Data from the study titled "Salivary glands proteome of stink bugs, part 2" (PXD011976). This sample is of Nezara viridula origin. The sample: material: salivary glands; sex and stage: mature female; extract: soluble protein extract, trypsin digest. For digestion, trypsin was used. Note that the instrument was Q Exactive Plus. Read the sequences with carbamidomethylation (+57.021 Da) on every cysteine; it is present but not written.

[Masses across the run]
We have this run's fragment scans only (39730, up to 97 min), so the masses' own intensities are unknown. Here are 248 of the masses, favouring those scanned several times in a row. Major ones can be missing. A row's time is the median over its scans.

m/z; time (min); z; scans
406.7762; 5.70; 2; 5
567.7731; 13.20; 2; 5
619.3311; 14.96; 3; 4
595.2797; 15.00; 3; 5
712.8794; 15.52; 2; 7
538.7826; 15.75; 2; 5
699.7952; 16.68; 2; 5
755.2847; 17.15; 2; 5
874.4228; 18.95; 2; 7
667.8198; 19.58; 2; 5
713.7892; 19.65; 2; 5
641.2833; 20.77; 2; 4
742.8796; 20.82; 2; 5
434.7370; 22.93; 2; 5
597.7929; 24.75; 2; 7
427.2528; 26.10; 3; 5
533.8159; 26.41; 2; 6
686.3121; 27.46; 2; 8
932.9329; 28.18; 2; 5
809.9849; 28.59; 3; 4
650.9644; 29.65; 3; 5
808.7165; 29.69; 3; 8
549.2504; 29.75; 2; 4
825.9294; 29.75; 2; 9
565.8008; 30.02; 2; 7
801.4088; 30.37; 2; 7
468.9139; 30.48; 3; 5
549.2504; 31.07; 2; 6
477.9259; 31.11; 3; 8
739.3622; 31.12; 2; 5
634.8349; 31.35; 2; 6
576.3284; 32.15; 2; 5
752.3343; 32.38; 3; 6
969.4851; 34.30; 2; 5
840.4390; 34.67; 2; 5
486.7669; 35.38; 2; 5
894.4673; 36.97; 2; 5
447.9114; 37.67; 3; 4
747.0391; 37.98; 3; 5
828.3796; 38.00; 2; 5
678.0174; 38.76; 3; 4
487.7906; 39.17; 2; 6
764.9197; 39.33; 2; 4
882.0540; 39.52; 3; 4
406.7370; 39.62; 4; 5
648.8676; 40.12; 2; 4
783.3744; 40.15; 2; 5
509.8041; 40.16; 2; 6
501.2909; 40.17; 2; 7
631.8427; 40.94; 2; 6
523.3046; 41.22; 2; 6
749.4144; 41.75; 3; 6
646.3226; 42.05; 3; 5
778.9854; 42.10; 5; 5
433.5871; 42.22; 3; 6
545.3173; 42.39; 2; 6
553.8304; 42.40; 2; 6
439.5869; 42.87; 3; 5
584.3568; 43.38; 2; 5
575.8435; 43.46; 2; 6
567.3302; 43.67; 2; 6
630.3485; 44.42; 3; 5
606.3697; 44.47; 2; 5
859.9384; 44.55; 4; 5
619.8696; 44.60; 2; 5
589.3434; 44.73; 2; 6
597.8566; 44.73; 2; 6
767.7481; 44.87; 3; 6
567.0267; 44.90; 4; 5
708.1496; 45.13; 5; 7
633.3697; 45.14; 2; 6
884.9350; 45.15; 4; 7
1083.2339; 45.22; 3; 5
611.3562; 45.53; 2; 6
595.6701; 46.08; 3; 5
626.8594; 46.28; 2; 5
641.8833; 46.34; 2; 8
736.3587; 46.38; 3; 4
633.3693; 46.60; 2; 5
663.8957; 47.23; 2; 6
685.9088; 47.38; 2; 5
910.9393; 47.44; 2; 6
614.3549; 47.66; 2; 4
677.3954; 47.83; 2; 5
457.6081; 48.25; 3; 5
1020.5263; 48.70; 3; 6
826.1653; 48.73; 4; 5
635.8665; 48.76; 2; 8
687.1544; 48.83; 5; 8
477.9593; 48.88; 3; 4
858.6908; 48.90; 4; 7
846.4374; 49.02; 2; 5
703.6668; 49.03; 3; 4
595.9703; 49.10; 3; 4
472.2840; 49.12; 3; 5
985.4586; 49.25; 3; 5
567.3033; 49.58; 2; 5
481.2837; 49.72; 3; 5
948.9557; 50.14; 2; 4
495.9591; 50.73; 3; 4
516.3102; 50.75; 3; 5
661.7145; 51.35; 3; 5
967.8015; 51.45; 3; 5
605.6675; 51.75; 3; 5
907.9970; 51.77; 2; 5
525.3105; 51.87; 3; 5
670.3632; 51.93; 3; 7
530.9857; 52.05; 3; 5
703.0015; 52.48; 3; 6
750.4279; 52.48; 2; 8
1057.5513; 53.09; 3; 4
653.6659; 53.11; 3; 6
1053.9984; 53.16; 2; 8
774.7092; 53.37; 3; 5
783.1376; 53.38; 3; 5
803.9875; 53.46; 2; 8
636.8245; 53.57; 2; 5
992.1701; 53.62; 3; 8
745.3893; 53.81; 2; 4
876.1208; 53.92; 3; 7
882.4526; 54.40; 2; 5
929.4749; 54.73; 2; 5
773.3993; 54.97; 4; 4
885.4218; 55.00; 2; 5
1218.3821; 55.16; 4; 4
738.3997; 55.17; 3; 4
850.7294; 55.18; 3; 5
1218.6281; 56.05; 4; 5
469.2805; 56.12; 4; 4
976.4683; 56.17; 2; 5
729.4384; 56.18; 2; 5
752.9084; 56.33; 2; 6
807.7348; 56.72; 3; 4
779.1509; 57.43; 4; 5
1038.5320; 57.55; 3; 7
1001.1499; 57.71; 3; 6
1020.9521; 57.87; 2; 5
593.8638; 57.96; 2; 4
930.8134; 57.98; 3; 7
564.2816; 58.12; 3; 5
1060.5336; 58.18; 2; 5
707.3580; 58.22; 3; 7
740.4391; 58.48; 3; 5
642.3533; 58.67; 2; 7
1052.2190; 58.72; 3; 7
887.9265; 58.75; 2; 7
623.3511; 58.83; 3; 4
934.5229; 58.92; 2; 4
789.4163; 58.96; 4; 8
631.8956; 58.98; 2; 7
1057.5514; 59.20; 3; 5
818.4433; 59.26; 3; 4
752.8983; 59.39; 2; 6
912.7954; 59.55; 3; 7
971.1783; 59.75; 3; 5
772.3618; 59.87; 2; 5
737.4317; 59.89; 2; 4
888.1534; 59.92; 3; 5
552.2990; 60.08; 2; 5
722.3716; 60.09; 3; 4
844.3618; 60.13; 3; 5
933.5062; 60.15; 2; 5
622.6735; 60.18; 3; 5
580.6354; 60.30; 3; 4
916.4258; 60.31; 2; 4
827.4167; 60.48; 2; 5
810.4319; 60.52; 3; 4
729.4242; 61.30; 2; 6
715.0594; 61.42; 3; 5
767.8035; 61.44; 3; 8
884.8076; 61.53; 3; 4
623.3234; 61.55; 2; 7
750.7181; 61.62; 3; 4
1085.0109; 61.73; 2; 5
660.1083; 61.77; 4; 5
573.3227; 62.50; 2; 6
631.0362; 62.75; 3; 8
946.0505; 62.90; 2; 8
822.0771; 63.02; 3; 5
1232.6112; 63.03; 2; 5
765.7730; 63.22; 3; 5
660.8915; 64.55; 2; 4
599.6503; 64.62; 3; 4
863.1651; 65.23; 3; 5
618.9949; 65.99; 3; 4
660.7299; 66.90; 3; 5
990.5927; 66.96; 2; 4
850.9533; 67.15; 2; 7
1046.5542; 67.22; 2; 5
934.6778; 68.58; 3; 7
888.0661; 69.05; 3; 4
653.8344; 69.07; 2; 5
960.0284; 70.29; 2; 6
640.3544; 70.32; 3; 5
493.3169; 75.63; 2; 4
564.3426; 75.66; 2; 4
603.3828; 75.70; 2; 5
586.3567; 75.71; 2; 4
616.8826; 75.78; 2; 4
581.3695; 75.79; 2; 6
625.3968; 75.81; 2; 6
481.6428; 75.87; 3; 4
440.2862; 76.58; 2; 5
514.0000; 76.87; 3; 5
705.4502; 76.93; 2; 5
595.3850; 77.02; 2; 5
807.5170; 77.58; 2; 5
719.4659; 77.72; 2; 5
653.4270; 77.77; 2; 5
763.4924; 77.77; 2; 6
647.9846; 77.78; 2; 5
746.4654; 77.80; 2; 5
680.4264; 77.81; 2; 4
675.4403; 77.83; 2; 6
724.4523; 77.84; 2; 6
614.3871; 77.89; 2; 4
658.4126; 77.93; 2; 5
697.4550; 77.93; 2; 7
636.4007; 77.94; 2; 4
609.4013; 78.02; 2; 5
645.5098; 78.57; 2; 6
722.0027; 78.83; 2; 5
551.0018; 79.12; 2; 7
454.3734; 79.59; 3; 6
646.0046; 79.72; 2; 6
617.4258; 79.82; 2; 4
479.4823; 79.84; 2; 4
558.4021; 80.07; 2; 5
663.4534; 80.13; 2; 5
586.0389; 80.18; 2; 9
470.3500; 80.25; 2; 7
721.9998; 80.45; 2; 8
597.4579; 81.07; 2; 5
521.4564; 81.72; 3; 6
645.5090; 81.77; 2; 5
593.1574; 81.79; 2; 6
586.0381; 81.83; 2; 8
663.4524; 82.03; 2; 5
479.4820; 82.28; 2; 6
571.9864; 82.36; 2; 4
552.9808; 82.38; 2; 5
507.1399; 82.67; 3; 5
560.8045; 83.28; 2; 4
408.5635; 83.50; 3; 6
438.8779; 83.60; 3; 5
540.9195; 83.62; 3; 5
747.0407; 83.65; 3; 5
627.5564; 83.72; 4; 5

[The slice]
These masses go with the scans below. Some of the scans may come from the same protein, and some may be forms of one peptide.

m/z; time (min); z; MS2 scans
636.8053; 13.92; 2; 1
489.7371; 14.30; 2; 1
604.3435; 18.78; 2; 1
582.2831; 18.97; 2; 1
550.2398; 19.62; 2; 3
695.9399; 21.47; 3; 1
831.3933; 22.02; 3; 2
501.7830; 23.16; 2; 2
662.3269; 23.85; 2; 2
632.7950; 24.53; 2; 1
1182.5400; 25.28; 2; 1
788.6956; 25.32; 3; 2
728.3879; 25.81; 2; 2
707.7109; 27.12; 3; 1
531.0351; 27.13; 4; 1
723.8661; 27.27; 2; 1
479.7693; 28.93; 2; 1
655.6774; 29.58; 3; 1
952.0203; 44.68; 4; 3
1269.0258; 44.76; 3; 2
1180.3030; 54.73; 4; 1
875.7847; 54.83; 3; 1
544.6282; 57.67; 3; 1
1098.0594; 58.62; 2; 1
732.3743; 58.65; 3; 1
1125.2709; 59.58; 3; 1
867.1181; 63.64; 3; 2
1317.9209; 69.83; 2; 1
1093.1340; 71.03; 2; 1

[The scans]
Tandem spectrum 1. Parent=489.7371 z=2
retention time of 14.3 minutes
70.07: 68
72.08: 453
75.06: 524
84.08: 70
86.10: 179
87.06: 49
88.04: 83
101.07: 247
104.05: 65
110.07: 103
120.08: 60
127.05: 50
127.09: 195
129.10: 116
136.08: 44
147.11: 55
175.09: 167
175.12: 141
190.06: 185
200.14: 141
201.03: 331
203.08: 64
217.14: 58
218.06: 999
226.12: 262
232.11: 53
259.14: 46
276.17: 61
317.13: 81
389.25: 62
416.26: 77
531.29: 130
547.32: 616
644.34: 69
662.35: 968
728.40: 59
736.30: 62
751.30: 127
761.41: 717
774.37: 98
Hits:
#1 GCVDGTITR, high
Marked peaks:
70.07: 68 (?)
72.08: 453 (imm. V)
75.06: 524 (?)
84.08: 70 (?)
86.10: 179 (imm. L/I)
87.06: 49 (?)
88.04: 83 (imm. D)
101.07: 247 (?)
104.05: 65 (?)
110.07: 103 (?)
120.08: 60 (?)
127.05: 50 (?)
127.09: 195 (?)
129.10: 116 (?)
136.08: 44 (?)
147.11: 55 (?)
175.09: 167 (?)
175.12: 141 (y(1))
190.06: 185 (a(2))
200.14: 141 (?)
201.03: 331 (?)
203.08: 64 (?)
217.14: 58 (?)
218.06: 999 (b(2))
226.12: 262 (?)
232.11: 53 (?)
259.14: 46 (y(2)-NH3)
276.17: 61 (y(2))
317.13: 81 (b(3))
389.25: 62 (y(3))
416.26: 77 (?)
531.29: 130 (?)
547.32: 616 (y(5))
644.34: 69 (y(6)-H2O)
662.35: 968 (y(6))
728.40: 59 (?)
736.30: 62 (?)
751.30: 127 (?)
761.41: 717 (y(7))
774.37: 98 (?)

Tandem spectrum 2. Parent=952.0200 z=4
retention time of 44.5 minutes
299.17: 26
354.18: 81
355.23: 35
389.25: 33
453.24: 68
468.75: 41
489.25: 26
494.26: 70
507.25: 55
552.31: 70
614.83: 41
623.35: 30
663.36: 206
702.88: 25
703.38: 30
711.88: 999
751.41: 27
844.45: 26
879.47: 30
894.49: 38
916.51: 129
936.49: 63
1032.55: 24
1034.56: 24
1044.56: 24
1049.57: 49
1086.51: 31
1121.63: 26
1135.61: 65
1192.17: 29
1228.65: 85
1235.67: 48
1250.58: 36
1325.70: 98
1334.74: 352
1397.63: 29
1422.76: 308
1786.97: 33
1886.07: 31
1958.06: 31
Hits:
#1 ALGLISTLHQSGGVPQQVVAQQGLPPPSQPLTTDTIR, fairly high
Marked peaks:
299.17: 26 (int. VAQ)
354.18: 81 (int. PQQ)
355.23: 35 (b(4))
389.25: 33 (y(3))
453.24: 68 (int. VPQQ)
468.75: 41 (?)
489.25: 26 (?)
494.26: 70 (?)
507.25: 55 (int. PPPSQ)
552.31: 70 (b(11)-H2O²⁺)
614.83: 41 (y(11)²⁺)
623.35: 30 (int. PQQVVA)
663.36: 206 (y(12)²⁺)
702.88: 25 (y(13)-H2O²⁺)
703.38: 30 (y(13)-H2O²⁺ M+1)
711.88: 999 (y(13)²⁺)
751.41: 27 (?)
844.45: 26 (b(17)²⁺)
879.47: 30 (?)
894.49: 38 (?)
916.51: 129 (y(8))
936.49: 63 (?)
1032.55: 24 (?)
1034.56: 24 (b(21)-NH3²⁺)
1044.56: 24 (y(9))
1049.57: 49 (?)
1086.51: 31 (?)
1121.63: 26 (b(11))
1135.61: 65 (b(23)²⁺)
1192.17: 29 (?)
1228.65: 85 (y(11))
1235.67: 48 (b(13))
1250.58: 36 (?)
1325.70: 98 (y(12))
1334.74: 352 (b(14))
1397.63: 29 (?)
1422.76: 308 (y(13))
1786.97: 33 (b(18))
1886.07: 31 (?)
1958.06: 31 (?)

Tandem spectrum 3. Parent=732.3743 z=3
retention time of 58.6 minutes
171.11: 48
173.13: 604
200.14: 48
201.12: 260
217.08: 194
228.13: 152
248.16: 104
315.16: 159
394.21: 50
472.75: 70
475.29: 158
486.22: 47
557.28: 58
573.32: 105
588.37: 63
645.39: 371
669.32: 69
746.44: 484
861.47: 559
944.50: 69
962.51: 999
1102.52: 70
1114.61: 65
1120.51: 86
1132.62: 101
Hits:
#1 SLNLEEFTEGITDTGLNLTK, high
Marked peaks:
171.11: 48 (int. GI)
173.13: 604 (a(2))
200.14: 48 (int. LN-CO)
201.12: 260 (b(2))
217.08: 194 (int. TD)
228.13: 152 (int. LN)
248.16: 104 (y(2))
315.16: 159 (b(3))
394.21: 50 (?)
472.75: 70 (y(9)-H2O²⁺)
475.29: 158 (y(4))
486.22: 47 (int. NLEE)
557.28: 58 (b(5))
573.32: 105 (?)
588.37: 63 (y(5))
645.39: 371 (y(6))
669.32: 69 (?)
746.44: 484 (y(7))
861.47: 559 (y(8))
944.50: 69 (y(9)-H2O)
962.51: 999 (y(9))
1102.52: 70 (?)
1114.61: 65 (y(11)-H2O)
1120.51: 86 (b(10))
1132.62: 101 (y(11))

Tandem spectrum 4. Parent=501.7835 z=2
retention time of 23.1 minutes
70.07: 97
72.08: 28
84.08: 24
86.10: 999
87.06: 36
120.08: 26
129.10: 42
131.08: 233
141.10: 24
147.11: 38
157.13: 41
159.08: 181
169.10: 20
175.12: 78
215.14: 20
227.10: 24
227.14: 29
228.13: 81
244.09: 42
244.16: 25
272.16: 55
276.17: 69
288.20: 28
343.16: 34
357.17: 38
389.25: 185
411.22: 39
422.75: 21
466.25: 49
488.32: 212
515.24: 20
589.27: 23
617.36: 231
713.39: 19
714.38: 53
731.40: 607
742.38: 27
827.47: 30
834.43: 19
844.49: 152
Hits:
#1 SAQVEVKNK, high
Marked peaks:
70.07: 97 (?)
72.08: 28 (imm. V)
84.08: 24 (imm. K-NH3)
86.10: 999 (?)
87.06: 36 (imm. N)
120.08: 26 (?)
129.10: 42 (y(1)-H2O)
131.08: 233 (a(2))
141.10: 24 (?)
147.11: 38 (y(1))
157.13: 41 (?)
159.08: 181 (b(2))
169.10: 20 (?)
175.12: 78 (?)
215.14: 20 (?)
227.10: 24 (?)
227.14: 29 (?)
228.13: 81 (?)
244.09: 42 (?)
244.16: 25 (?)
272.16: 55 (?)
276.17: 69 (?)
288.20: 28 (?)
343.16: 34 (?)
357.17: 38 (int. QVE)
389.25: 185 (y(3))
411.22: 39 (?)
422.75: 21 (y(7)²⁺)
466.25: 49 (?)
488.32: 212 (y(4))
515.24: 20 (b(5))
589.27: 23 (?)
617.36: 231 (y(5))
713.39: 19 (?)
714.38: 53 (?)
731.40: 607 (?)
742.38: 27 (?)
827.47: 30 (y(7)-NH3)
834.43: 19 (?)
844.49: 152 (y(7))

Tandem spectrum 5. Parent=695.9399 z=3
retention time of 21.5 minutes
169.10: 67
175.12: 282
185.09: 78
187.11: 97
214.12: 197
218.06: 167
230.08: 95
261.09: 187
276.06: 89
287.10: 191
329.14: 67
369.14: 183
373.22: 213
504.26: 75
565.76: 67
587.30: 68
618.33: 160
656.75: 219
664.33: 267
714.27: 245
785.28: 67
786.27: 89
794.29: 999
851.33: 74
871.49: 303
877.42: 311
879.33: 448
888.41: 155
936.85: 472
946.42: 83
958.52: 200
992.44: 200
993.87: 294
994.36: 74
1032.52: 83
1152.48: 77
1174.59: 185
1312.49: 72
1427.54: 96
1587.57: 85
Hits:
#1 VNDGICDCCDGSDEWKR, high
Marked peaks:
169.10: 67 (?)
175.12: 282 (y(1))
185.09: 78 (?)
187.11: 97 (?)
214.12: 197 (b(2))
218.06: 167 (?)
230.08: 95 (int. ND)
261.09: 187 (?)
276.06: 89 (int. CD)
287.10: 191 (int. NDG)
329.14: 67 (b(3))
369.14: 183 (b(4)-NH3)
373.22: 213 (?)
504.26: 75 (?)
565.76: 67 (?)
587.30: 68 (?)
618.33: 160 (y(4))
656.75: 219 (y(10)²⁺)
664.33: 267 (?)
714.27: 245 (y(11)²⁺)
785.28: 67 (y(12)-H2O²⁺)
786.27: 89 (?)
794.29: 999 (y(12)²⁺)
851.33: 74 (?)
871.49: 303 (?)
877.42: 311 (y(7))
879.33: 448 (y(14)²⁺)
888.41: 155 (?)
936.85: 472 (y(15)²⁺)
946.42: 83 (?)
958.52: 200 (?)
992.44: 200 (y(8))
993.87: 294 (y(16)²⁺)
994.36: 74 (?)
1032.52: 83 (?)
1152.48: 77 (y(9))
1174.59: 185 (?)
1312.49: 72 (y(10))
1427.54: 96 (y(11))
1587.57: 85 (y(12))

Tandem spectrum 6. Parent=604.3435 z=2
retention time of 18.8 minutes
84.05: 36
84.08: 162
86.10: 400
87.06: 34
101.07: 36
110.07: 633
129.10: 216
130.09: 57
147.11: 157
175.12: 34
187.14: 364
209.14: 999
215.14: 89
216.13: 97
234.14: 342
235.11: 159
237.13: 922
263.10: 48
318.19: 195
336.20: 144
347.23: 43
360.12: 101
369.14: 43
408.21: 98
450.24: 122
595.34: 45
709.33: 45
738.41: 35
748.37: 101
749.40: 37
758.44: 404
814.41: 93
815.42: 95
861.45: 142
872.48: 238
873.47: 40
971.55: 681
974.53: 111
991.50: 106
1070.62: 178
Hits:
#1 HVVNPSGGLISK, high
Marked peaks:
84.05: 36 (?)
84.08: 162 (imm. K-NH3)
86.10: 400 (imm. L/I)
87.06: 34 (imm. N)
101.07: 36 (?)
110.07: 633 (imm. H)
129.10: 216 (y(1)-H2O)
130.09: 57 (y(1)-NH3)
147.11: 157 (y(1))
175.12: 34 (?)
187.14: 364 (?)
209.14: 999 (a(2))
215.14: 89 (?)
216.13: 97 (y(2)-H2O)
234.14: 342 (y(2))
235.11: 159 (?)
237.13: 922 (b(2))
263.10: 48 (?)
318.19: 195 (b(3)-H2O)
336.20: 144 (b(3))
347.23: 43 (y(3))
360.12: 101 (?)
369.14: 43 (?)
408.21: 98 (?)
450.24: 122 (b(4))
595.34: 45 (prec-H2O²⁺)
709.33: 45 (?)
738.41: 35 (?)
748.37: 101 (b(8))
749.40: 37 (?)
758.44: 404 (y(8))
814.41: 93 (?)
815.42: 95 (?)
861.45: 142 (b(9))
872.48: 238 (y(9))
873.47: 40 (?)
971.55: 681 (y(10))
974.53: 111 (b(10))
991.50: 106 (?)
1070.62: 178 (y(11))

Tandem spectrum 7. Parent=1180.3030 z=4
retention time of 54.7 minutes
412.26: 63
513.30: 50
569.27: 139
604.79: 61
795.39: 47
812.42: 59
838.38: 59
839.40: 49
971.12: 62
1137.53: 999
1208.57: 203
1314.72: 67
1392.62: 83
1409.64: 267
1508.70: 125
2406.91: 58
Hits: none found

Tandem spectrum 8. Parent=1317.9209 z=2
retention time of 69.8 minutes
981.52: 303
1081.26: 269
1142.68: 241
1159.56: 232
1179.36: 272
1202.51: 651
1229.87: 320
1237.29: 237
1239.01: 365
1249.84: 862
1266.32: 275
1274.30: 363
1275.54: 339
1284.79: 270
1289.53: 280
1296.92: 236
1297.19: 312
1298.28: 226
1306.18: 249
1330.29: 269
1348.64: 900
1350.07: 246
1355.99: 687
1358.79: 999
Hits: unknown

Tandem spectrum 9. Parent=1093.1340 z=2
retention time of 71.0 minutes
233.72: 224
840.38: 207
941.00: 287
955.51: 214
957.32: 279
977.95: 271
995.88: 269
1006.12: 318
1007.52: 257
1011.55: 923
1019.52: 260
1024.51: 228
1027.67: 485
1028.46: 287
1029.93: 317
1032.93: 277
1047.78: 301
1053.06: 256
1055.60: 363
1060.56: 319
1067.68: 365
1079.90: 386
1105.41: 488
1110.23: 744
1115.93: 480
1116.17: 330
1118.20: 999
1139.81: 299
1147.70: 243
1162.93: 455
Hits: not identified

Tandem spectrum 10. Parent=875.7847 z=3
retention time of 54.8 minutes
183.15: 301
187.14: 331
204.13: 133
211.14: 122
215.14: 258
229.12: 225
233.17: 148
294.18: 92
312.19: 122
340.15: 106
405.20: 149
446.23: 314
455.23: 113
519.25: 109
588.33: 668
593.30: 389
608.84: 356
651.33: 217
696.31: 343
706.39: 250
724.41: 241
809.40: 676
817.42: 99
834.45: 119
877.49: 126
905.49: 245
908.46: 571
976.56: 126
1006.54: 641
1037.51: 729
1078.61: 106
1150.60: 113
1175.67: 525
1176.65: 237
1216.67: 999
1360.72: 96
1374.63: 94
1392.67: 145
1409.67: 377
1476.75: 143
Hits:
#1 HVGAMAELVEIDGSPITAQLFGNAGK, high
Marked peaks:
183.15: 301 (int. PI-CO)
187.14: 331 (int. IT-CO)
204.13: 133 (y(2))
211.14: 122 (int. PI)
215.14: 258 (int. IT)
229.12: 225 (int. VE)
233.17: 148 (?)
294.18: 92 (int. PIT-H2O)
312.19: 122 (int. PIT)
340.15: 106 (?)
405.20: 149 (b(8)²⁺)
446.23: 314 (y(5))
455.23: 113 (?)
519.25: 109 (b(10)²⁺)
588.33: 668 (?)
593.30: 389 (y(6))
608.84: 356 (y(12)²⁺)
651.33: 217 (?)
696.31: 343 (b(7))
706.39: 250 (y(7))
724.41: 241 (?)
809.40: 676 (b(8))
817.42: 99 (y(8)-NH3)
834.45: 119 (y(8))
877.49: 126 (?)
905.49: 245 (y(9))
908.46: 571 (b(9))
976.56: 126 (?)
1006.54: 641 (y(10))
1037.51: 729 (b(10))
1078.61: 106 (?)
1150.60: 113 (b(11))
1175.67: 525 (?)
1176.65: 237 (?)
1216.67: 999 (y(12))
1360.72: 96 (y(14))
1374.63: 94 (?)
1392.67: 145 (?)
1409.67: 377 (b(14))
1476.75: 143 (?)

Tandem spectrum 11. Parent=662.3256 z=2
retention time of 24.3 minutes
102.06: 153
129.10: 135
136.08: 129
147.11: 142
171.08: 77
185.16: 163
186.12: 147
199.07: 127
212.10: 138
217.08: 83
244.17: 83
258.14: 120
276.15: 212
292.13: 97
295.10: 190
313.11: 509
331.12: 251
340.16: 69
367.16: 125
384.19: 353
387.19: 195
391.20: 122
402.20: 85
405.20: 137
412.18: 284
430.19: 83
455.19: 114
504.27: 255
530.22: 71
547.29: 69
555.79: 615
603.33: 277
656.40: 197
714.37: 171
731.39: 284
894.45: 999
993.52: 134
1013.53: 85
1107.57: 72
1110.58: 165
Hits: none found

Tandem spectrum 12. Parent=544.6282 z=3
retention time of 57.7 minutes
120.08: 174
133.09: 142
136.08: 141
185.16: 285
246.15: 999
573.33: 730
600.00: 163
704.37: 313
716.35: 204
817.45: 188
Hits:
#1 VIDSSDVVLMVLDAR, fairly high
Marked peaks:
120.08: 174 (?)
133.09: 142 (?)
136.08: 141 (?)
185.16: 285 (a(2))
246.15: 999 (y(2))
573.33: 730 (y(5))
600.00: 163 (?)
704.37: 313 (y(6))
716.35: 204 (b(7))
817.45: 188 (y(7))

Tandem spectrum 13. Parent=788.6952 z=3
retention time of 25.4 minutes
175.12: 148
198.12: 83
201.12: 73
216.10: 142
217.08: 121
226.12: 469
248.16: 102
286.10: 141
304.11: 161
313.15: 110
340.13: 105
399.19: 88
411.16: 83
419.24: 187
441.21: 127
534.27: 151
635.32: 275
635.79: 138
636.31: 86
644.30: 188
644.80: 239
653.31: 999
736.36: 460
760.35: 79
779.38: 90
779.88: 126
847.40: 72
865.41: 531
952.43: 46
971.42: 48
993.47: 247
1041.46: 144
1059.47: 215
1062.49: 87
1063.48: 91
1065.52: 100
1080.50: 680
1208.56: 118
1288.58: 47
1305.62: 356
Hits:
#1 TDSLSQQGGGGAPQSQETTDMLR, high
Marked peaks:
175.12: 148 (y(1))
198.12: 83 (int. PQ-CO)
201.12: 73 (int. SL)
216.10: 142 (int. SQ)
217.08: 121 (b(2))
226.12: 469 (int. PQ)
248.16: 102 (?)
286.10: 141 (b(3)-H2O)
304.11: 161 (b(3))
313.15: 110 (int. PQS)
340.13: 105 (?)
399.19: 88 (b(4)-H2O)
411.16: 83 (?)
419.24: 187 (y(3))
441.21: 127 (int. PQSQ)
534.27: 151 (y(4))
635.32: 275 (y(5))
635.79: 138 (?)
636.31: 86 (?)
644.30: 188 (y(11)-H2O²⁺)
644.80: 239 (y(11)-NH3²⁺)
653.31: 999 (y(11)²⁺)
736.36: 460 (y(6))
760.35: 79 (b(7))
779.38: 90 (?)
779.88: 126 (?)
847.40: 72 (y(7)-H2O)
865.41: 531 (y(7))
952.43: 46 (?)
971.42: 48 (?)
993.47: 247 (y(8))
1041.46: 144 (b(12)-H2O)
1059.47: 215 (b(12))
1062.49: 87 (y(9)-H2O)
1063.48: 91 (y(9)-H2O M+1)
1065.52: 100 (?)
1080.50: 680 (y(9))
1208.56: 118 (y(10))
1288.58: 47 (y(11)-NH3)
1305.62: 356 (y(11))

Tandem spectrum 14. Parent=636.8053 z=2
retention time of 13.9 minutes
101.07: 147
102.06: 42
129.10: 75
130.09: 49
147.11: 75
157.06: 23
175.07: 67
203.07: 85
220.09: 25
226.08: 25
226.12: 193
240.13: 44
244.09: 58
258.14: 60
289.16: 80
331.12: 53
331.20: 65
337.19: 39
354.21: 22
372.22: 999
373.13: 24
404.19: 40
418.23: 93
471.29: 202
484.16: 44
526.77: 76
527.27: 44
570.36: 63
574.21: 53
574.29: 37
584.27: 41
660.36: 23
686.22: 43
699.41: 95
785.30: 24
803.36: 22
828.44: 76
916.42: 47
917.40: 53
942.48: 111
Hits:
#1 SDQNEEVVPQK, high
Marked peaks:
101.07: 147 (imm. Q)
102.06: 42 (imm. E)
129.10: 75 (y(1)-H2O)
130.09: 49 (y(1)-NH3)
147.11: 75 (y(1))
157.06: 23 (?)
175.07: 67 (a(2))
203.07: 85 (b(2))
220.09: 25 (?)
226.08: 25 (?)
226.12: 193 (int. PQ)
240.13: 44 (?)
244.09: 58 (int. DQ)
258.14: 60 (y(2)-NH3)
289.16: 80 (?)
331.12: 53 (b(3))
331.20: 65 (?)
337.19: 39 (?)
354.21: 22 (y(3)-H2O)
372.22: 999 (y(3))
373.13: 24 (int. NEE)
404.19: 40 (?)
418.23: 93 (?)
471.29: 202 (y(4))
484.16: 44 (?)
526.77: 76 (y(9)-H2O²⁺)
527.27: 44 (y(9)-NH3²⁺)
570.36: 63 (y(5))
574.21: 53 (b(5))
574.29: 37 (?)
584.27: 41 (?)
660.36: 23 (?)
686.22: 43 (b(6)-NH3)
699.41: 95 (y(6))
785.30: 24 (b(7)-NH3)
803.36: 22 (?)
828.44: 76 (y(7))
916.42: 47 (?)
917.40: 53 (?)
942.48: 111 (y(8))

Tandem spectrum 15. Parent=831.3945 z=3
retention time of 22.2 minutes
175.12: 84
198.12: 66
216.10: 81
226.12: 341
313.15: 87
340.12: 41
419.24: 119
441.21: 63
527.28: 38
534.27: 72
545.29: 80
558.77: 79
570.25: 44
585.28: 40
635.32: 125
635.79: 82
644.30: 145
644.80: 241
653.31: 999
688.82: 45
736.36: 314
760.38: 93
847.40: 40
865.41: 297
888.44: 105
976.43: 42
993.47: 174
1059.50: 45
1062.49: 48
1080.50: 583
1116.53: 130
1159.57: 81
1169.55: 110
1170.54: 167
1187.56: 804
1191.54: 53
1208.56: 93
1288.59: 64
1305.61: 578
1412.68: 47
Against scan 13, the neutral mass is about 128.10 Da heavier. The peaks in common include scan 13's y(5), y(6), y(7), y(8), y(9), y(10), y(11) and y(11)²⁺. Moved by the same mass: scan 13's b(7) to 888.44 (b(8) here), b(12) to 1187.56 (b(13) here).
Hits:
#1 KTDSLSQQGGGGAPQSQETTDMLR, high
Marked peaks:
175.12: 84 (y(1))
198.12: 66 (int. PQ-CO)
216.10: 81 (int. SQ)
226.12: 341 (int. PQ)
313.15: 87 (int. PQS)
340.12: 41 (?)
419.24: 119 (y(3))
441.21: 63 (int. PQSQ)
527.28: 38 (b(5)-H2O)
534.27: 72 (y(4))
545.29: 80 (b(5))
558.77: 79 (b(12)²⁺)
570.25: 44 (?)
585.28: 40 (b(13)-H2O²⁺)
635.32: 125 (y(5))
635.79: 82 (?)
644.30: 145 (y(11)-H2O²⁺)
644.80: 241 (y(11)-NH3²⁺)
653.31: 999 (y(11)²⁺)
688.82: 45 (y(12)²⁺)
736.36: 314 (y(6))
760.38: 93 (b(7))
847.40: 40 (y(7)-H2O)
865.41: 297 (y(7))
888.44: 105 (b(8))
976.43: 42 (y(8)-NH3)
993.47: 174 (y(8))
1059.50: 45 (b(11))
1062.49: 48 (y(9)-H2O)
1080.50: 583 (y(9))
1116.53: 130 (b(12))
1159.57: 81 (a(13))
1169.55: 110 (b(13)-H2O)
1170.54: 167 (b(13)-NH3)
1187.56: 804 (b(13))
1191.54: 53 (y(10)-NH3)
1208.56: 93 (y(10))
1288.59: 64 (y(11)-NH3)
1305.61: 578 (y(11))
1412.68: 47 (b(15))

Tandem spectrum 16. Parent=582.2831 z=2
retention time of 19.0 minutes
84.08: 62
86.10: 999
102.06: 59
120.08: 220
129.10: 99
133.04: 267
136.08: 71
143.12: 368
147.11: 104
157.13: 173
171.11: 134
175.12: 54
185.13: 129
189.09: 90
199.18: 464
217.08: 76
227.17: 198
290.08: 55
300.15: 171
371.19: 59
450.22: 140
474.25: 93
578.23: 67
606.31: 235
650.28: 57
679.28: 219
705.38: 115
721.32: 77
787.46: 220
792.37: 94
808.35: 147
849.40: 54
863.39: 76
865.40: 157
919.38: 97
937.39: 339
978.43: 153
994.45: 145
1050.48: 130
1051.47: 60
Hits:
#1 ILESAMQEDK, high
Marked peaks:
84.08: 62 (imm. K-NH3)
86.10: 999 (imm. L/I)
102.06: 59 (imm. E)
120.08: 220 (?)
129.10: 99 (y(1)-H2O)
133.04: 267 (?)
136.08: 71 (?)
143.12: 368 (?)
147.11: 104 (y(1))
157.13: 173 (?)
171.11: 134 (?)
175.12: 54 (?)
185.13: 129 (?)
189.09: 90 (int. ES-CO)
199.18: 464 (a(2))
217.08: 76 (int. ES)
227.17: 198 (b(2))
290.08: 55 (?)
300.15: 171 (?)
371.19: 59 (?)
450.22: 140 (?)
474.25: 93 (?)
578.23: 67 (?)
606.31: 235 (?)
650.28: 57 (y(5))
679.28: 219 (?)
705.38: 115 (?)
721.32: 77 (y(6))
787.46: 220 (?)
792.37: 94 (?)
808.35: 147 (y(7))
849.40: 54 (?)
863.39: 76 (?)
865.40: 157 (?)
919.38: 97 (y(8)-H2O)
937.39: 339 (y(8))
978.43: 153 (?)
994.45: 145 (?)
1050.48: 130 (y(9))
1051.47: 60 (?)

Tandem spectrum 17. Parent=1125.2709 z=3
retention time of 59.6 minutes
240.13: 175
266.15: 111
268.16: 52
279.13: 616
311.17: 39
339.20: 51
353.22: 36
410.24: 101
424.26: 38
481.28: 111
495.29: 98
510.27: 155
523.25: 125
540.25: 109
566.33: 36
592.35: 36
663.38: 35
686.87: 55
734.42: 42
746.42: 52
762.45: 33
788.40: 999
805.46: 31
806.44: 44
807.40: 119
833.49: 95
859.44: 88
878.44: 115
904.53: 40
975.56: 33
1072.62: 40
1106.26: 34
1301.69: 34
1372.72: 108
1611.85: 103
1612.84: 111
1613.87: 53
Hits: not identified

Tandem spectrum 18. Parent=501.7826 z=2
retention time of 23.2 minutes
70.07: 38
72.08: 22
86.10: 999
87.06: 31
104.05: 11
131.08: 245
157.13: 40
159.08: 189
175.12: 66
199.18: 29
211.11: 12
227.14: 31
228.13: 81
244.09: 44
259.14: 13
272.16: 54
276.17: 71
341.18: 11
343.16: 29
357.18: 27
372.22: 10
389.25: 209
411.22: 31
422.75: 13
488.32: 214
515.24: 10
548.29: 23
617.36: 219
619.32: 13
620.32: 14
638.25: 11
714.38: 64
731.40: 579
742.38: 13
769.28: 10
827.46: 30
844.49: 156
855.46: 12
The same precursor as scan 4 and at about the same time. Shared peaks include scan 4's b(2), b(5), y(3), y(4), y(5), y(7) and y(7)²⁺.
Hits:
#1 SAQVEVKNK, high
Marked peaks:
70.07: 38 (?)
72.08: 22 (imm. V)
86.10: 999 (?)
87.06: 31 (imm. N)
104.05: 11 (?)
131.08: 245 (a(2))
157.13: 40 (?)
159.08: 189 (b(2))
175.12: 66 (?)
199.18: 29 (?)
211.11: 12 (?)
227.14: 31 (?)
228.13: 81 (?)
244.09: 44 (?)
259.14: 13 (a(3))
272.16: 54 (?)
276.17: 71 (?)
341.18: 11 (?)
343.16: 29 (?)
357.18: 27 (int. QVE)
372.22: 10 (y(3)-NH3)
389.25: 209 (y(3))
411.22: 31 (?)
422.75: 13 (y(7)²⁺)
488.32: 214 (y(4))
515.24: 10 (b(5))
548.29: 23 (?)
617.36: 219 (y(5))
619.32: 13 (?)
620.32: 14 (?)
638.25: 11 (?)
714.38: 64 (?)
731.40: 579 (?)
742.38: 13 (?)
769.28: 10 (?)
827.46: 30 (y(7)-NH3)
844.49: 156 (y(7))
855.46: 12 (?)

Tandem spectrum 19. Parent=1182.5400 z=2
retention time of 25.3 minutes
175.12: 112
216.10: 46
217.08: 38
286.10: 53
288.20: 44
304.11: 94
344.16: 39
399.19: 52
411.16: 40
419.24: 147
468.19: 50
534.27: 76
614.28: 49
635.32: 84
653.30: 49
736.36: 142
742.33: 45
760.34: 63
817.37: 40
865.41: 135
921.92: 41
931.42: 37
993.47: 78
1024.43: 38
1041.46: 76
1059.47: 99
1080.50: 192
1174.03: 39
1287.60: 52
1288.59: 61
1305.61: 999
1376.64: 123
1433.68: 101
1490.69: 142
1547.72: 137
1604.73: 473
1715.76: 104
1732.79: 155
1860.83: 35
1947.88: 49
Same neutral mass as scan 13, at another charge and at about the same time. Recurring here: that scan's y(4), y(5), y(6), y(7), y(8), y(9), y(11) and y(11)²⁺.
Hits:
#1 TDSLSQQGGGGAPQSQETTDMLR, high
Marked peaks:
175.12: 112 (y(1))
216.10: 46 (int. SQ)
217.08: 38 (b(2))
286.10: 53 (b(3)-H2O)
288.20: 44 (y(2))
304.11: 94 (b(3))
344.16: 39 (int. SQQ)
399.19: 52 (b(4)-H2O)
411.16: 40 (?)
419.24: 147 (y(3))
468.19: 50 (?)
534.27: 76 (y(4))
614.28: 49 (b(6)-H2O)
635.32: 84 (y(5))
653.30: 49 (y(11)²⁺)
736.36: 142 (y(6))
742.33: 45 (b(7)-H2O)
760.34: 63 (b(7))
817.37: 40 (b(8))
865.41: 135 (y(7))
921.92: 41 (y(18)-H2O²⁺)
931.42: 37 (b(10))
993.47: 78 (y(8))
1024.43: 38 (?)
1041.46: 76 (b(12)-H2O)
1059.47: 99 (b(12))
1080.50: 192 (y(9))
1174.03: 39 (prec-NH3²⁺)
1287.60: 52 (y(11)-H2O)
1288.59: 61 (y(11)-NH3)
1305.61: 999 (y(11))
1376.64: 123 (y(12))
1433.68: 101 (y(13))
1490.69: 142 (y(14))
1547.72: 137 (y(15))
1604.73: 473 (y(16))
1715.76: 104 (y(17)-NH3)
1732.79: 155 (y(17))
1860.83: 35 (y(18))
1947.88: 49 (y(19))

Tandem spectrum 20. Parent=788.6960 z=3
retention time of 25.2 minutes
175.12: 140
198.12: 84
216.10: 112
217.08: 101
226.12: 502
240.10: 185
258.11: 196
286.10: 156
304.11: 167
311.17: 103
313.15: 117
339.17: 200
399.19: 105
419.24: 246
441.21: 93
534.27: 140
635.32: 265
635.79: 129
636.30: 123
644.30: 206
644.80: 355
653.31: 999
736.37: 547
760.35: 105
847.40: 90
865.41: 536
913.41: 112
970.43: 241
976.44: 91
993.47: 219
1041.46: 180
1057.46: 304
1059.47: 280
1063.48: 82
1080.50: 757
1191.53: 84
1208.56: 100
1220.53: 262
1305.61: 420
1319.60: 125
Same neutral mass as scan 19, at another charge and at about the same time. Recurring here: that scan's y(4), y(5), y(6), y(7), y(8), y(9), y(11) and y(11)²⁺.
Hits:
#1 TDSLSQQGGGGAPQSQETTDMLR, high
Marked peaks:
175.12: 140 (y(1))
198.12: 84 (int. PQ-CO)
216.10: 112 (int. SQ)
217.08: 101 (b(2))
226.12: 502 (int. PQ)
240.10: 185 (int. QE-H2O)
258.11: 196 (int. QE)
286.10: 156 (b(3)-H2O)
304.11: 167 (b(3))
311.17: 103 (?)
313.15: 117 (int. PQS)
339.17: 200 (?)
399.19: 105 (b(4)-H2O)
419.24: 246 (y(3))
441.21: 93 (int. PQSQ)
534.27: 140 (y(4))
635.32: 265 (y(5))
635.79: 129 (?)
636.30: 123 (?)
644.30: 206 (y(11)-H2O²⁺)
644.80: 355 (y(11)-NH3²⁺)
653.31: 999 (y(11)²⁺)
736.37: 547 (y(6))
760.35: 105 (b(7))
847.40: 90 (y(7)-H2O)
865.41: 536 (y(7))
913.41: 112 (b(10)-H2O)
970.43: 241 (b(11)-H2O)
976.44: 91 (y(8)-NH3)
993.47: 219 (y(8))
1041.46: 180 (b(12)-H2O)
1057.46: 304 (?)
1059.47: 280 (b(12))
1063.48: 82 (?)
1080.50: 757 (y(9))
1191.53: 84 (y(10)-NH3)
1208.56: 100 (y(10))
1220.53: 262 (?)
1305.61: 420 (y(11))
1319.60: 125 (?)

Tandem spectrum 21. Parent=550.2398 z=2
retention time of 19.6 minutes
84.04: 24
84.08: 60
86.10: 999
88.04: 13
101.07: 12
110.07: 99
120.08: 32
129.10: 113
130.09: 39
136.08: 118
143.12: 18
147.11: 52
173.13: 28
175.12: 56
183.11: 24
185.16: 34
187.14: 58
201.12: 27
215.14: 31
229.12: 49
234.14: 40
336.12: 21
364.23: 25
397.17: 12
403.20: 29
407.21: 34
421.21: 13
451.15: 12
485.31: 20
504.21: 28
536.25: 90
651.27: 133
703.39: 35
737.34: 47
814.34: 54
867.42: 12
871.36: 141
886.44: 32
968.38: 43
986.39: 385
Hits: not identified

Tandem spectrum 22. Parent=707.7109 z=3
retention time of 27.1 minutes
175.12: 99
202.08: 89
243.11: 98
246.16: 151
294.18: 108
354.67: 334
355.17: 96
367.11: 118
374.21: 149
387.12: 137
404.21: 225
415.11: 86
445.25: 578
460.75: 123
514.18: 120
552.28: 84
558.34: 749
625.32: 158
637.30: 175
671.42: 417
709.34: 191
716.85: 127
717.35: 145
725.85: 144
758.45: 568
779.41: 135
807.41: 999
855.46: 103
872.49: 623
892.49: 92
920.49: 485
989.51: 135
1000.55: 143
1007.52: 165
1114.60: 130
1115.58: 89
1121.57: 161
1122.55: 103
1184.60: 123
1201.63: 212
Hits:
#1 RHEVDAVLSNQNSIIAQAR, high
Marked peaks:
175.12: 99 (y(1))
202.08: 89 (int. SN)
243.11: 98 (int. NQ)
246.16: 151 (y(2))
294.18: 108 (?)
354.67: 334 (b(6)²⁺)
355.17: 96 (?)
367.11: 118 (?)
374.21: 149 (y(3))
387.12: 137 (?)
404.21: 225 (b(7)²⁺)
415.11: 86 (?)
445.25: 578 (y(4))
460.75: 123 (b(8)²⁺)
514.18: 120 (?)
552.28: 84 (b(10)-H2O²⁺)
558.34: 749 (y(5))
625.32: 158 (b(11)²⁺)
637.30: 175 (b(5))
671.42: 417 (y(6))
709.34: 191 (?)
716.85: 127 (b(13)-H2O²⁺)
717.35: 145 (b(13)-NH3²⁺)
725.85: 144 (b(13)²⁺)
758.45: 568 (y(7))
779.41: 135 (a(7))
807.41: 999 (b(7))
855.46: 103 (y(8)-NH3)
872.49: 623 (y(8))
892.49: 92 (?)
920.49: 485 (b(8))
989.51: 135 (b(9)-H2O)
1000.55: 143 (y(9))
1007.52: 165 (b(9))
1114.60: 130 (y(10))
1115.58: 89 (?)
1121.57: 161 (b(10))
1122.55: 103 (?)
1184.60: 123 (y(11)-NH3)
1201.63: 212 (y(11))

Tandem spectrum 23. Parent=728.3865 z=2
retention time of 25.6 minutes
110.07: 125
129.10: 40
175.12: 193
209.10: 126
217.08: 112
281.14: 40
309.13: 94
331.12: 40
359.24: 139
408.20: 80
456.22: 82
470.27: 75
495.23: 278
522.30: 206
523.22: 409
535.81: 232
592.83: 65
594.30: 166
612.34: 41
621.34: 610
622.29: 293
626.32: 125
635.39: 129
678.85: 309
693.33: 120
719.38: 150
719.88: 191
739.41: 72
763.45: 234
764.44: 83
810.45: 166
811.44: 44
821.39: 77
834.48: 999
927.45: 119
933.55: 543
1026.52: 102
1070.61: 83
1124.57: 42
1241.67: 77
Hits: no reliable match

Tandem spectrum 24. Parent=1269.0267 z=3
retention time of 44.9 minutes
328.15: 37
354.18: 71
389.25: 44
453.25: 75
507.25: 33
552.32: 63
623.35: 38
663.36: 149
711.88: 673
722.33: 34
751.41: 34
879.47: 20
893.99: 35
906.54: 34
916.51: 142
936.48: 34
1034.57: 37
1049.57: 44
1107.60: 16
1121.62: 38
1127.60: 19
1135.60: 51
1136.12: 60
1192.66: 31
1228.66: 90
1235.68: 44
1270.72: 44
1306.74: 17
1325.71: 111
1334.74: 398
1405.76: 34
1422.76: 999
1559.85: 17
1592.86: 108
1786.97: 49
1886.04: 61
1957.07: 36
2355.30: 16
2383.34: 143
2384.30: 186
The same neutral mass as scan 2, in a different charge state and at about the same time. Recurring here: that scan's b(23)²⁺, y(3), y(8), y(11), y(12), y(12)²⁺, y(13) and y(13)²⁺.
Hits:
#1 ALGLISTLHQSGGVPQQVVAQQGLPPPSQPLTTDTIR, fairly high
Marked peaks:
328.15: 37 (?)
354.18: 71 (int. PQQ)
389.25: 44 (y(3))
453.25: 75 (int. VPQQ)
507.25: 33 (int. PPPSQ)
552.32: 63 (b(11)-H2O²⁺)
623.35: 38 (int. PQQVVA)
663.36: 149 (y(12)²⁺)
711.88: 673 (y(13)²⁺)
722.33: 34 (?)
751.41: 34 (?)
879.47: 20 (?)
893.99: 35 (b(18)²⁺)
906.54: 34 (b(9))
916.51: 142 (y(8))
936.48: 34 (?)
1034.57: 37 (b(21)-NH3²⁺)
1049.57: 44 (?)
1107.60: 16 (?)
1121.62: 38 (b(11))
1127.60: 19 (?)
1135.60: 51 (b(23)²⁺)
1136.12: 60 (?)
1192.66: 31 (?)
1228.66: 90 (y(11))
1235.68: 44 (b(13))
1270.72: 44 (?)
1306.74: 17 (a(14))
1325.71: 111 (y(12))
1334.74: 398 (b(14))
1405.76: 34 (?)
1422.76: 999 (y(13))
1559.85: 17 (b(16))
1592.86: 108 (y(15))
1786.97: 49 (b(18))
1886.04: 61 (b(19))
1957.07: 36 (b(20))
2355.30: 16 (?)
2383.34: 143 (?)
2384.30: 186 (?)

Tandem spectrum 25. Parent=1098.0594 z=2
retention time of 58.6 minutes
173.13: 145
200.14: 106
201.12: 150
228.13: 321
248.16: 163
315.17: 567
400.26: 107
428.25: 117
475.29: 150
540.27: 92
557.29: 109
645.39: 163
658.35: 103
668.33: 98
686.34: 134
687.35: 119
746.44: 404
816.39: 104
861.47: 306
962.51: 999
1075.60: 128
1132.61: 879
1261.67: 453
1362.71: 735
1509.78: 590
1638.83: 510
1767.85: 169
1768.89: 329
Same neutral mass as scan 3, at another charge and at about the same time. Recurring here: scan 3's b(5), y(2), y(4), y(6), y(7), y(8), y(9) and y(11).
Hits:
#1 SLNLEEFTEGITDTGLNLTK, high
Marked peaks:
173.13: 145 (a(2))
200.14: 106 (int. LN-CO)
201.12: 150 (b(2))
228.13: 321 (int. LN)
248.16: 163 (y(2))
315.17: 567 (b(3))
400.26: 107 (a(4))
428.25: 117 (b(4))
475.29: 150 (y(4))
540.27: 92 (b(5)-NH3)
557.29: 109 (b(5))
645.39: 163 (y(6))
658.35: 103 (?)
668.33: 98 (b(6)-H2O)
686.34: 134 (b(6))
687.35: 119 (?)
746.44: 404 (y(7))
816.39: 104 (b(7)-NH3)
861.47: 306 (y(8))
962.51: 999 (y(9))
1075.60: 128 (y(10))
1132.61: 879 (y(11))
1261.67: 453 (y(12))
1362.71: 735 (y(13))
1509.78: 590 (y(14))
1638.83: 510 (y(15))
1767.85: 169 (y(16))
1768.89: 329 (?)

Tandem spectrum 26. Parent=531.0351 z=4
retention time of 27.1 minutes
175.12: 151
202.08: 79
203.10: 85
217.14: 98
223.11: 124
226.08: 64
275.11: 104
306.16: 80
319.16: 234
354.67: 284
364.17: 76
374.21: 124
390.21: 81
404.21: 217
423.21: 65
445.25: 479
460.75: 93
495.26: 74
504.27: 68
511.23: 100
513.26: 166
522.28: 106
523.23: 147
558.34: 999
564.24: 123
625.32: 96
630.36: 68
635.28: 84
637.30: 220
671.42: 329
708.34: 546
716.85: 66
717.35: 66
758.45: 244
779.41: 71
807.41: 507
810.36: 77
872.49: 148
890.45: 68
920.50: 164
Same neutral mass as scan 22, at another charge and at about the same time. The peaks in common include scan 22's b(11)²⁺, y(1), y(3), y(4), y(5), y(6), y(7) and y(8).
Hits:
#1 RHEVDAVLSNQNSIIAQAR, high
Marked peaks:
175.12: 151 (y(1))
202.08: 79 (int. SN)
203.10: 85 (b(3)-H2O²⁺)
217.14: 98 (?)
223.11: 124 (?)
226.08: 64 (?)
275.11: 104 (?)
306.16: 80 (?)
319.16: 234 (b(5)²⁺)
354.67: 284 (b(6)²⁺)
364.17: 76 (?)
374.21: 124 (y(3))
390.21: 81 (?)
404.21: 217 (b(7)²⁺)
423.21: 65 (b(3))
445.25: 479 (y(4))
460.75: 93 (b(8)²⁺)
495.26: 74 (b(9)-H2O²⁺)
504.27: 68 (b(9)²⁺)
511.23: 100 (?)
513.26: 166 (?)
522.28: 106 (b(4))
523.23: 147 (?)
558.34: 999 (y(5))
564.24: 123 (?)
625.32: 96 (b(11)²⁺)
630.36: 68 (?)
635.28: 84 (?)
637.30: 220 (b(5))
671.42: 329 (y(6))
708.34: 546 (b(6))
716.85: 66 (b(13)-H2O²⁺)
717.35: 66 (b(13)-NH3²⁺)
758.45: 244 (y(7))
779.41: 71 (a(7))
807.41: 507 (b(7))
810.36: 77 (?)
872.49: 148 (y(8))
890.45: 68 (?)
920.50: 164 (b(8))

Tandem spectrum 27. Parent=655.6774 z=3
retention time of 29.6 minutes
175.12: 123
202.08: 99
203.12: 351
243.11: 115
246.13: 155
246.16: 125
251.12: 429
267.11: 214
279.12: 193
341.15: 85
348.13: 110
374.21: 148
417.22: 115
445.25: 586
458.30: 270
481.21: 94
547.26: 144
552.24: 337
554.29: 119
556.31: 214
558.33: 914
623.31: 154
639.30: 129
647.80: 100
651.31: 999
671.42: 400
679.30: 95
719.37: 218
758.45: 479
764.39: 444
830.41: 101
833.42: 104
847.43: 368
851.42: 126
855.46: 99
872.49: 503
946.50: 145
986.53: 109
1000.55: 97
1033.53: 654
Against scan 22, this peptide measures about 156.10 Da lighter. Recurring here: that scan's y(2), y(3), y(4), y(5), y(6), y(7), y(8) and y(9). Moved by the same mass, divided by the ion's charge: scan 22's b(5) to 481.21 (b(4) here), b(7) to 651.31 (b(6) here), b(8) to 764.39 (b(7) here), b(9) to 851.42 (b(8) here), b(11)²⁺ to 547.26 (b(10)²⁺ here).
Hits:
#1 HEVDAVLSNQNSIIAQAR, high
Marked peaks:
175.12: 123 (y(1))
202.08: 99 (int. SN)
203.12: 351 (?)
243.11: 115 (int. NQ)
246.13: 155 (?)
246.16: 125 (y(2))
251.12: 429 (?)
267.11: 214 (b(2))
279.12: 193 (?)
341.15: 85 (?)
348.13: 110 (?)
374.21: 148 (y(3))
417.22: 115 (?)
445.25: 586 (y(4))
458.30: 270 (?)
481.21: 94 (b(4))
547.26: 144 (b(10)²⁺)
552.24: 337 (b(5))
554.29: 119 (?)
556.31: 214 (?)
558.33: 914 (y(5))
623.31: 154 (a(6))
639.30: 129 (b(12)-NH3²⁺)
647.80: 100 (b(12)²⁺)
651.31: 999 (b(6))
671.42: 400 (y(6))
679.30: 95 (?)
719.37: 218 (?)
758.45: 479 (y(7))
764.39: 444 (b(7))
830.41: 101 (?)
833.42: 104 (b(8)-H2O)
847.43: 368 (?)
851.42: 126 (b(8))
855.46: 99 (y(8)-NH3)
872.49: 503 (y(8))
946.50: 145 (?)
986.53: 109 (?)
1000.55: 97 (y(9))
1033.53: 654 (?)

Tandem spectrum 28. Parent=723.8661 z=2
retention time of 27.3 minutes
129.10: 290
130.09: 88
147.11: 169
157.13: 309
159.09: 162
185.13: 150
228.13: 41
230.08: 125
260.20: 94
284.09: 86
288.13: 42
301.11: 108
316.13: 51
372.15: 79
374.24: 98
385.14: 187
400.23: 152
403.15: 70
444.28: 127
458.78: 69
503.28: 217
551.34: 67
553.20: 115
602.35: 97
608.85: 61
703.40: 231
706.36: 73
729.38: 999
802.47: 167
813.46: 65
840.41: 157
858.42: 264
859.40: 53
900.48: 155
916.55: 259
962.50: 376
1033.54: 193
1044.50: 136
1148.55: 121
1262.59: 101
Hits:
#1 ALNDACVTVNEIK, high
Marked peaks:
129.10: 290 (y(1)-H2O)
130.09: 88 (y(1)-NH3)
147.11: 169 (y(1))
157.13: 309 (a(2))
159.09: 162 (?)
185.13: 150 (b(2))
228.13: 41 (?)
230.08: 125 (?)
260.20: 94 (y(2))
284.09: 86 (?)
288.13: 42 (?)
301.11: 108 (int. NDA)
316.13: 51 (?)
372.15: 79 (?)
374.24: 98 (?)
385.14: 187 (?)
400.23: 152 (?)
403.15: 70 (?)
444.28: 127 (?)
458.78: 69 (?)
503.28: 217 (y(4))
551.34: 67 (?)
553.20: 115 (?)
602.35: 97 (y(5))
608.85: 61 (?)
703.40: 231 (y(6))
706.36: 73 (?)
729.38: 999 (?)
802.47: 167 (y(7))
813.46: 65 (?)
840.41: 157 (?)
858.42: 264 (?)
859.40: 53 (?)
900.48: 155 (?)
916.55: 259 (?)
962.50: 376 (y(8))
1033.54: 193 (y(9))
1044.50: 136 (?)
1148.55: 121 (y(10))
1262.59: 101 (?)

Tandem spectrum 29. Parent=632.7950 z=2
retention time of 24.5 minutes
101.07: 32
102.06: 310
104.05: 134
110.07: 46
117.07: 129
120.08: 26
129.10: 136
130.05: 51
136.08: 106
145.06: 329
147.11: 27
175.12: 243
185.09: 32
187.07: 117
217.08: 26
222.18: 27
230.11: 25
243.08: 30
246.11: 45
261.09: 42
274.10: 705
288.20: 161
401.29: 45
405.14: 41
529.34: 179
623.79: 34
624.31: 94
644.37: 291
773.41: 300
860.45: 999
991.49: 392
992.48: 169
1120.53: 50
Hits:
#1 SGEMSEDQILR, high
Marked peaks:
101.07: 32 (imm. Q)
102.06: 310 (imm. E)
104.05: 134 (imm. M)
110.07: 46 (?)
117.07: 129 (a(2))
120.08: 26 (?)
129.10: 136 (?)
130.05: 51 (?)
136.08: 106 (?)
145.06: 329 (b(2))
147.11: 27 (?)
175.12: 243 (y(1))
185.09: 32 (?)
187.07: 117 (int. GE)
217.08: 26 (int. SE)
222.18: 27 (?)
230.11: 25 (?)
243.08: 30 (int. EM-H2O)
246.11: 45 (a(3))
261.09: 42 (int. EM)
274.10: 705 (b(3))
288.20: 161 (y(2))
401.29: 45 (y(3))
405.14: 41 (b(4))
529.34: 179 (y(4))
623.79: 34 (prec-H2O²⁺)
624.31: 94 (?)
644.37: 291 (y(5))
773.41: 300 (y(6))
860.45: 999 (y(7))
991.49: 392 (y(8))
992.48: 169 (?)
1120.53: 50 (y(9))

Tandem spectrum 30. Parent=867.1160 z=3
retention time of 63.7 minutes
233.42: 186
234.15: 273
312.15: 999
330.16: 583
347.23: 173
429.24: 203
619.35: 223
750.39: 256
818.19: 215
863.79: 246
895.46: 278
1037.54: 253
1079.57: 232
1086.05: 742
Hits:
#1 ETVVPPPVLDMVNEAIQEQYISK, fairly high
Marked peaks:
233.42: 186 (?)
234.15: 273 (y(2))
312.15: 999 (b(3)-H2O)
330.16: 583 (b(3))
347.23: 173 (y(3))
429.24: 203 (b(4))
619.35: 223 (int. PPPVLD)
750.39: 256 (?)
818.19: 215 (?)
863.79: 246 (?)
895.46: 278 (y(7))
1037.54: 253 (y(18)²⁺)
1079.57: 232 (y(9))
1086.05: 742 (y(19)²⁺)

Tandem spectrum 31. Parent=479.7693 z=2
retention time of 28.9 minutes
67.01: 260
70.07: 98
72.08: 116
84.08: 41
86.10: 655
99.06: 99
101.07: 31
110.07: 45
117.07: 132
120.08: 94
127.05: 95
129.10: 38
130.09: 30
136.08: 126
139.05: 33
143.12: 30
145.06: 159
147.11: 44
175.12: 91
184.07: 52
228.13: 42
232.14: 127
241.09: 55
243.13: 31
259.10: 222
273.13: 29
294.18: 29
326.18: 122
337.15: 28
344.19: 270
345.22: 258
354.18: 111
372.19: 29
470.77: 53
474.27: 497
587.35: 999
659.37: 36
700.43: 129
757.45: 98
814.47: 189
Hits:
#1 GSGGILEIGR, high
Marked peaks:
67.01: 260 (?)
70.07: 98 (?)
72.08: 116 (?)
84.08: 41 (?)
86.10: 655 (imm. L/I)
99.06: 99 (?)
101.07: 31 (?)
110.07: 45 (?)
117.07: 132 (a(2))
120.08: 94 (?)
127.05: 95 (b(2)-H2O)
129.10: 38 (?)
130.09: 30 (?)
136.08: 126 (?)
139.05: 33 (?)
143.12: 30 (?)
145.06: 159 (b(2))
147.11: 44 (?)
175.12: 91 (y(1))
184.07: 52 (b(3)-H2O)
228.13: 42 (int. GGI)
232.14: 127 (y(2))
241.09: 55 (b(4)-H2O)
243.13: 31 (int. LE)
259.10: 222 (b(4))
273.13: 29 (?)
294.18: 29 (y(5)²⁺)
326.18: 122 (?)
337.15: 28 (?)
344.19: 270 (a(5))
345.22: 258 (y(3))
354.18: 111 (b(5)-H2O)
372.19: 29 (b(5))
470.77: 53 (prec-H2O²⁺)
474.27: 497 (y(4))
587.35: 999 (y(5))
659.37: 36 (?)
700.43: 129 (y(6))
757.45: 98 (y(7))
814.47: 189 (y(8))

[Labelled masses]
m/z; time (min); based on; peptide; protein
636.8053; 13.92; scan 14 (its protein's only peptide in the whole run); SDQNEEVVPQK; Aquaporin (A0A9P0H7E4) (rests on one peptide)
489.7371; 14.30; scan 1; GCVDGTITR; EF-hand domain-containing protein (A0A9P0E2K2)
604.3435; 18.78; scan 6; HVVNPSGGLISK; Sterol carrier protein 2 (A0A9P0H384)
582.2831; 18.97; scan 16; ILESAMQEDK; Sterol carrier protein 2 (A0A9P0H384)
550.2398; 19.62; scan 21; no label; -
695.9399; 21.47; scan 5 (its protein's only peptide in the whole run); VNDGICDCCDGSDEWKR; Glucosidase II beta subunit N-terminal domain-containing protein (A0A9P0HRI7) (rests on one peptide)
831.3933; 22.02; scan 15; KTDSLSQQGGGGAPQSQETTDMLR; L-type lectin-like domain-containing protein (A0A9P0MVE5)
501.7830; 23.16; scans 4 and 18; SAQVEVKNK; K Homology domain-containing protein (A0A9P0HPX4)
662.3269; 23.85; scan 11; no label; -
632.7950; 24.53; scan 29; SGEMSEDQILR; EF-hand domain-containing protein (A0A9P0E2K2)
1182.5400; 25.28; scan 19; TDSLSQQGGGGAPQSQETTDMLR; L-type lectin-like domain-containing protein (A0A9P0MVE5)
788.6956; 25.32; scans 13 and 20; TDSLSQQGGGGAPQSQETTDMLR; L-type lectin-like domain-containing protein (A0A9P0MVE5)
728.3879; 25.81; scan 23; no label; -
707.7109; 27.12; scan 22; RHEVDAVLSNQNSIIAQAR; L-type lectin-like domain-containing protein (A0A9P0MVE5)
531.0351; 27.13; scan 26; RHEVDAVLSNQNSIIAQAR; L-type lectin-like domain-containing protein (A0A9P0MVE5)
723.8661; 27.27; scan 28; ALNDACVTVNEIK; Sterol carrier protein 2 (A0A9P0H384)
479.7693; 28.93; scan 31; GSGGILEIGR; EF-hand domain-containing protein (A0A9P0E2K2)
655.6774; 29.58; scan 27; HEVDAVLSNQNSIIAQAR; L-type lectin-like domain-containing protein (A0A9P0MVE5)
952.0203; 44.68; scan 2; ALGLISTLHQSGGVPQQVVAQQGLPPPSQPLTTDTIR; L-type lectin-like domain-containing protein (A0A9P0MVE5)
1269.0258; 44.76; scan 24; ALGLISTLHQSGGVPQQVVAQQGLPPPSQPLTTDTIR; L-type lectin-like domain-containing protein (A0A9P0MVE5)
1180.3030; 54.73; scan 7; no label; -
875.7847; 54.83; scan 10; HVGAMAELVEIDGSPITAQLFGNAGK; Sterol carrier protein 2 (A0A9P0H384)
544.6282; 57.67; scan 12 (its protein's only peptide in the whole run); VIDSSDVVLMVLDAR; Nucleolar GTP-binding protein 2 (A0A9P0EHL4) (rests on one peptide)
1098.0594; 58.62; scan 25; SLNLEEFTEGITDTGLNLTK; EF-hand domain-containing protein (A0A9P0E2K2)
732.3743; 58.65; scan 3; SLNLEEFTEGITDTGLNLTK; EF-hand domain-containing protein (A0A9P0E2K2)
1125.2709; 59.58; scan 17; no label; -
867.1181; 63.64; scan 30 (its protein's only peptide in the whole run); ETVVPPPVLDMVNEAIQEQYISK; Tr-type G domain-containing protein (A0A9P0HV03) (rests on one peptide)
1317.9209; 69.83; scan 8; no label; -
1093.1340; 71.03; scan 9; no label; -

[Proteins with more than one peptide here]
- Scans 1, 3, 25, 29 and 31: 4 peptides of EF-hand domain-containing protein (NEZAVI_LOCUS3468, A0A9P0E2K2). These scans cover residues 41-50, 62-81, 154-164 and 173-181 of its 211 residues.
- Scans 2, 13, 15, 19, 20, 22, 24, 26 and 27: 5 peptides of L-type lectin-like domain-containing protein (NEZAVI_LOCUS12442, A0A9P0MVE5). These scans cover residues 199-254 and 266-289 of its 348 residues.
- Scans 6, 10, 16 and 28: 4 peptides of Sterol carrier protein 2 (NEZAVI_LOCUS4438, A0A9P0H384). These scans cover residues 39-51, 135-160, 334-345 and 430-439 of its 543 residues.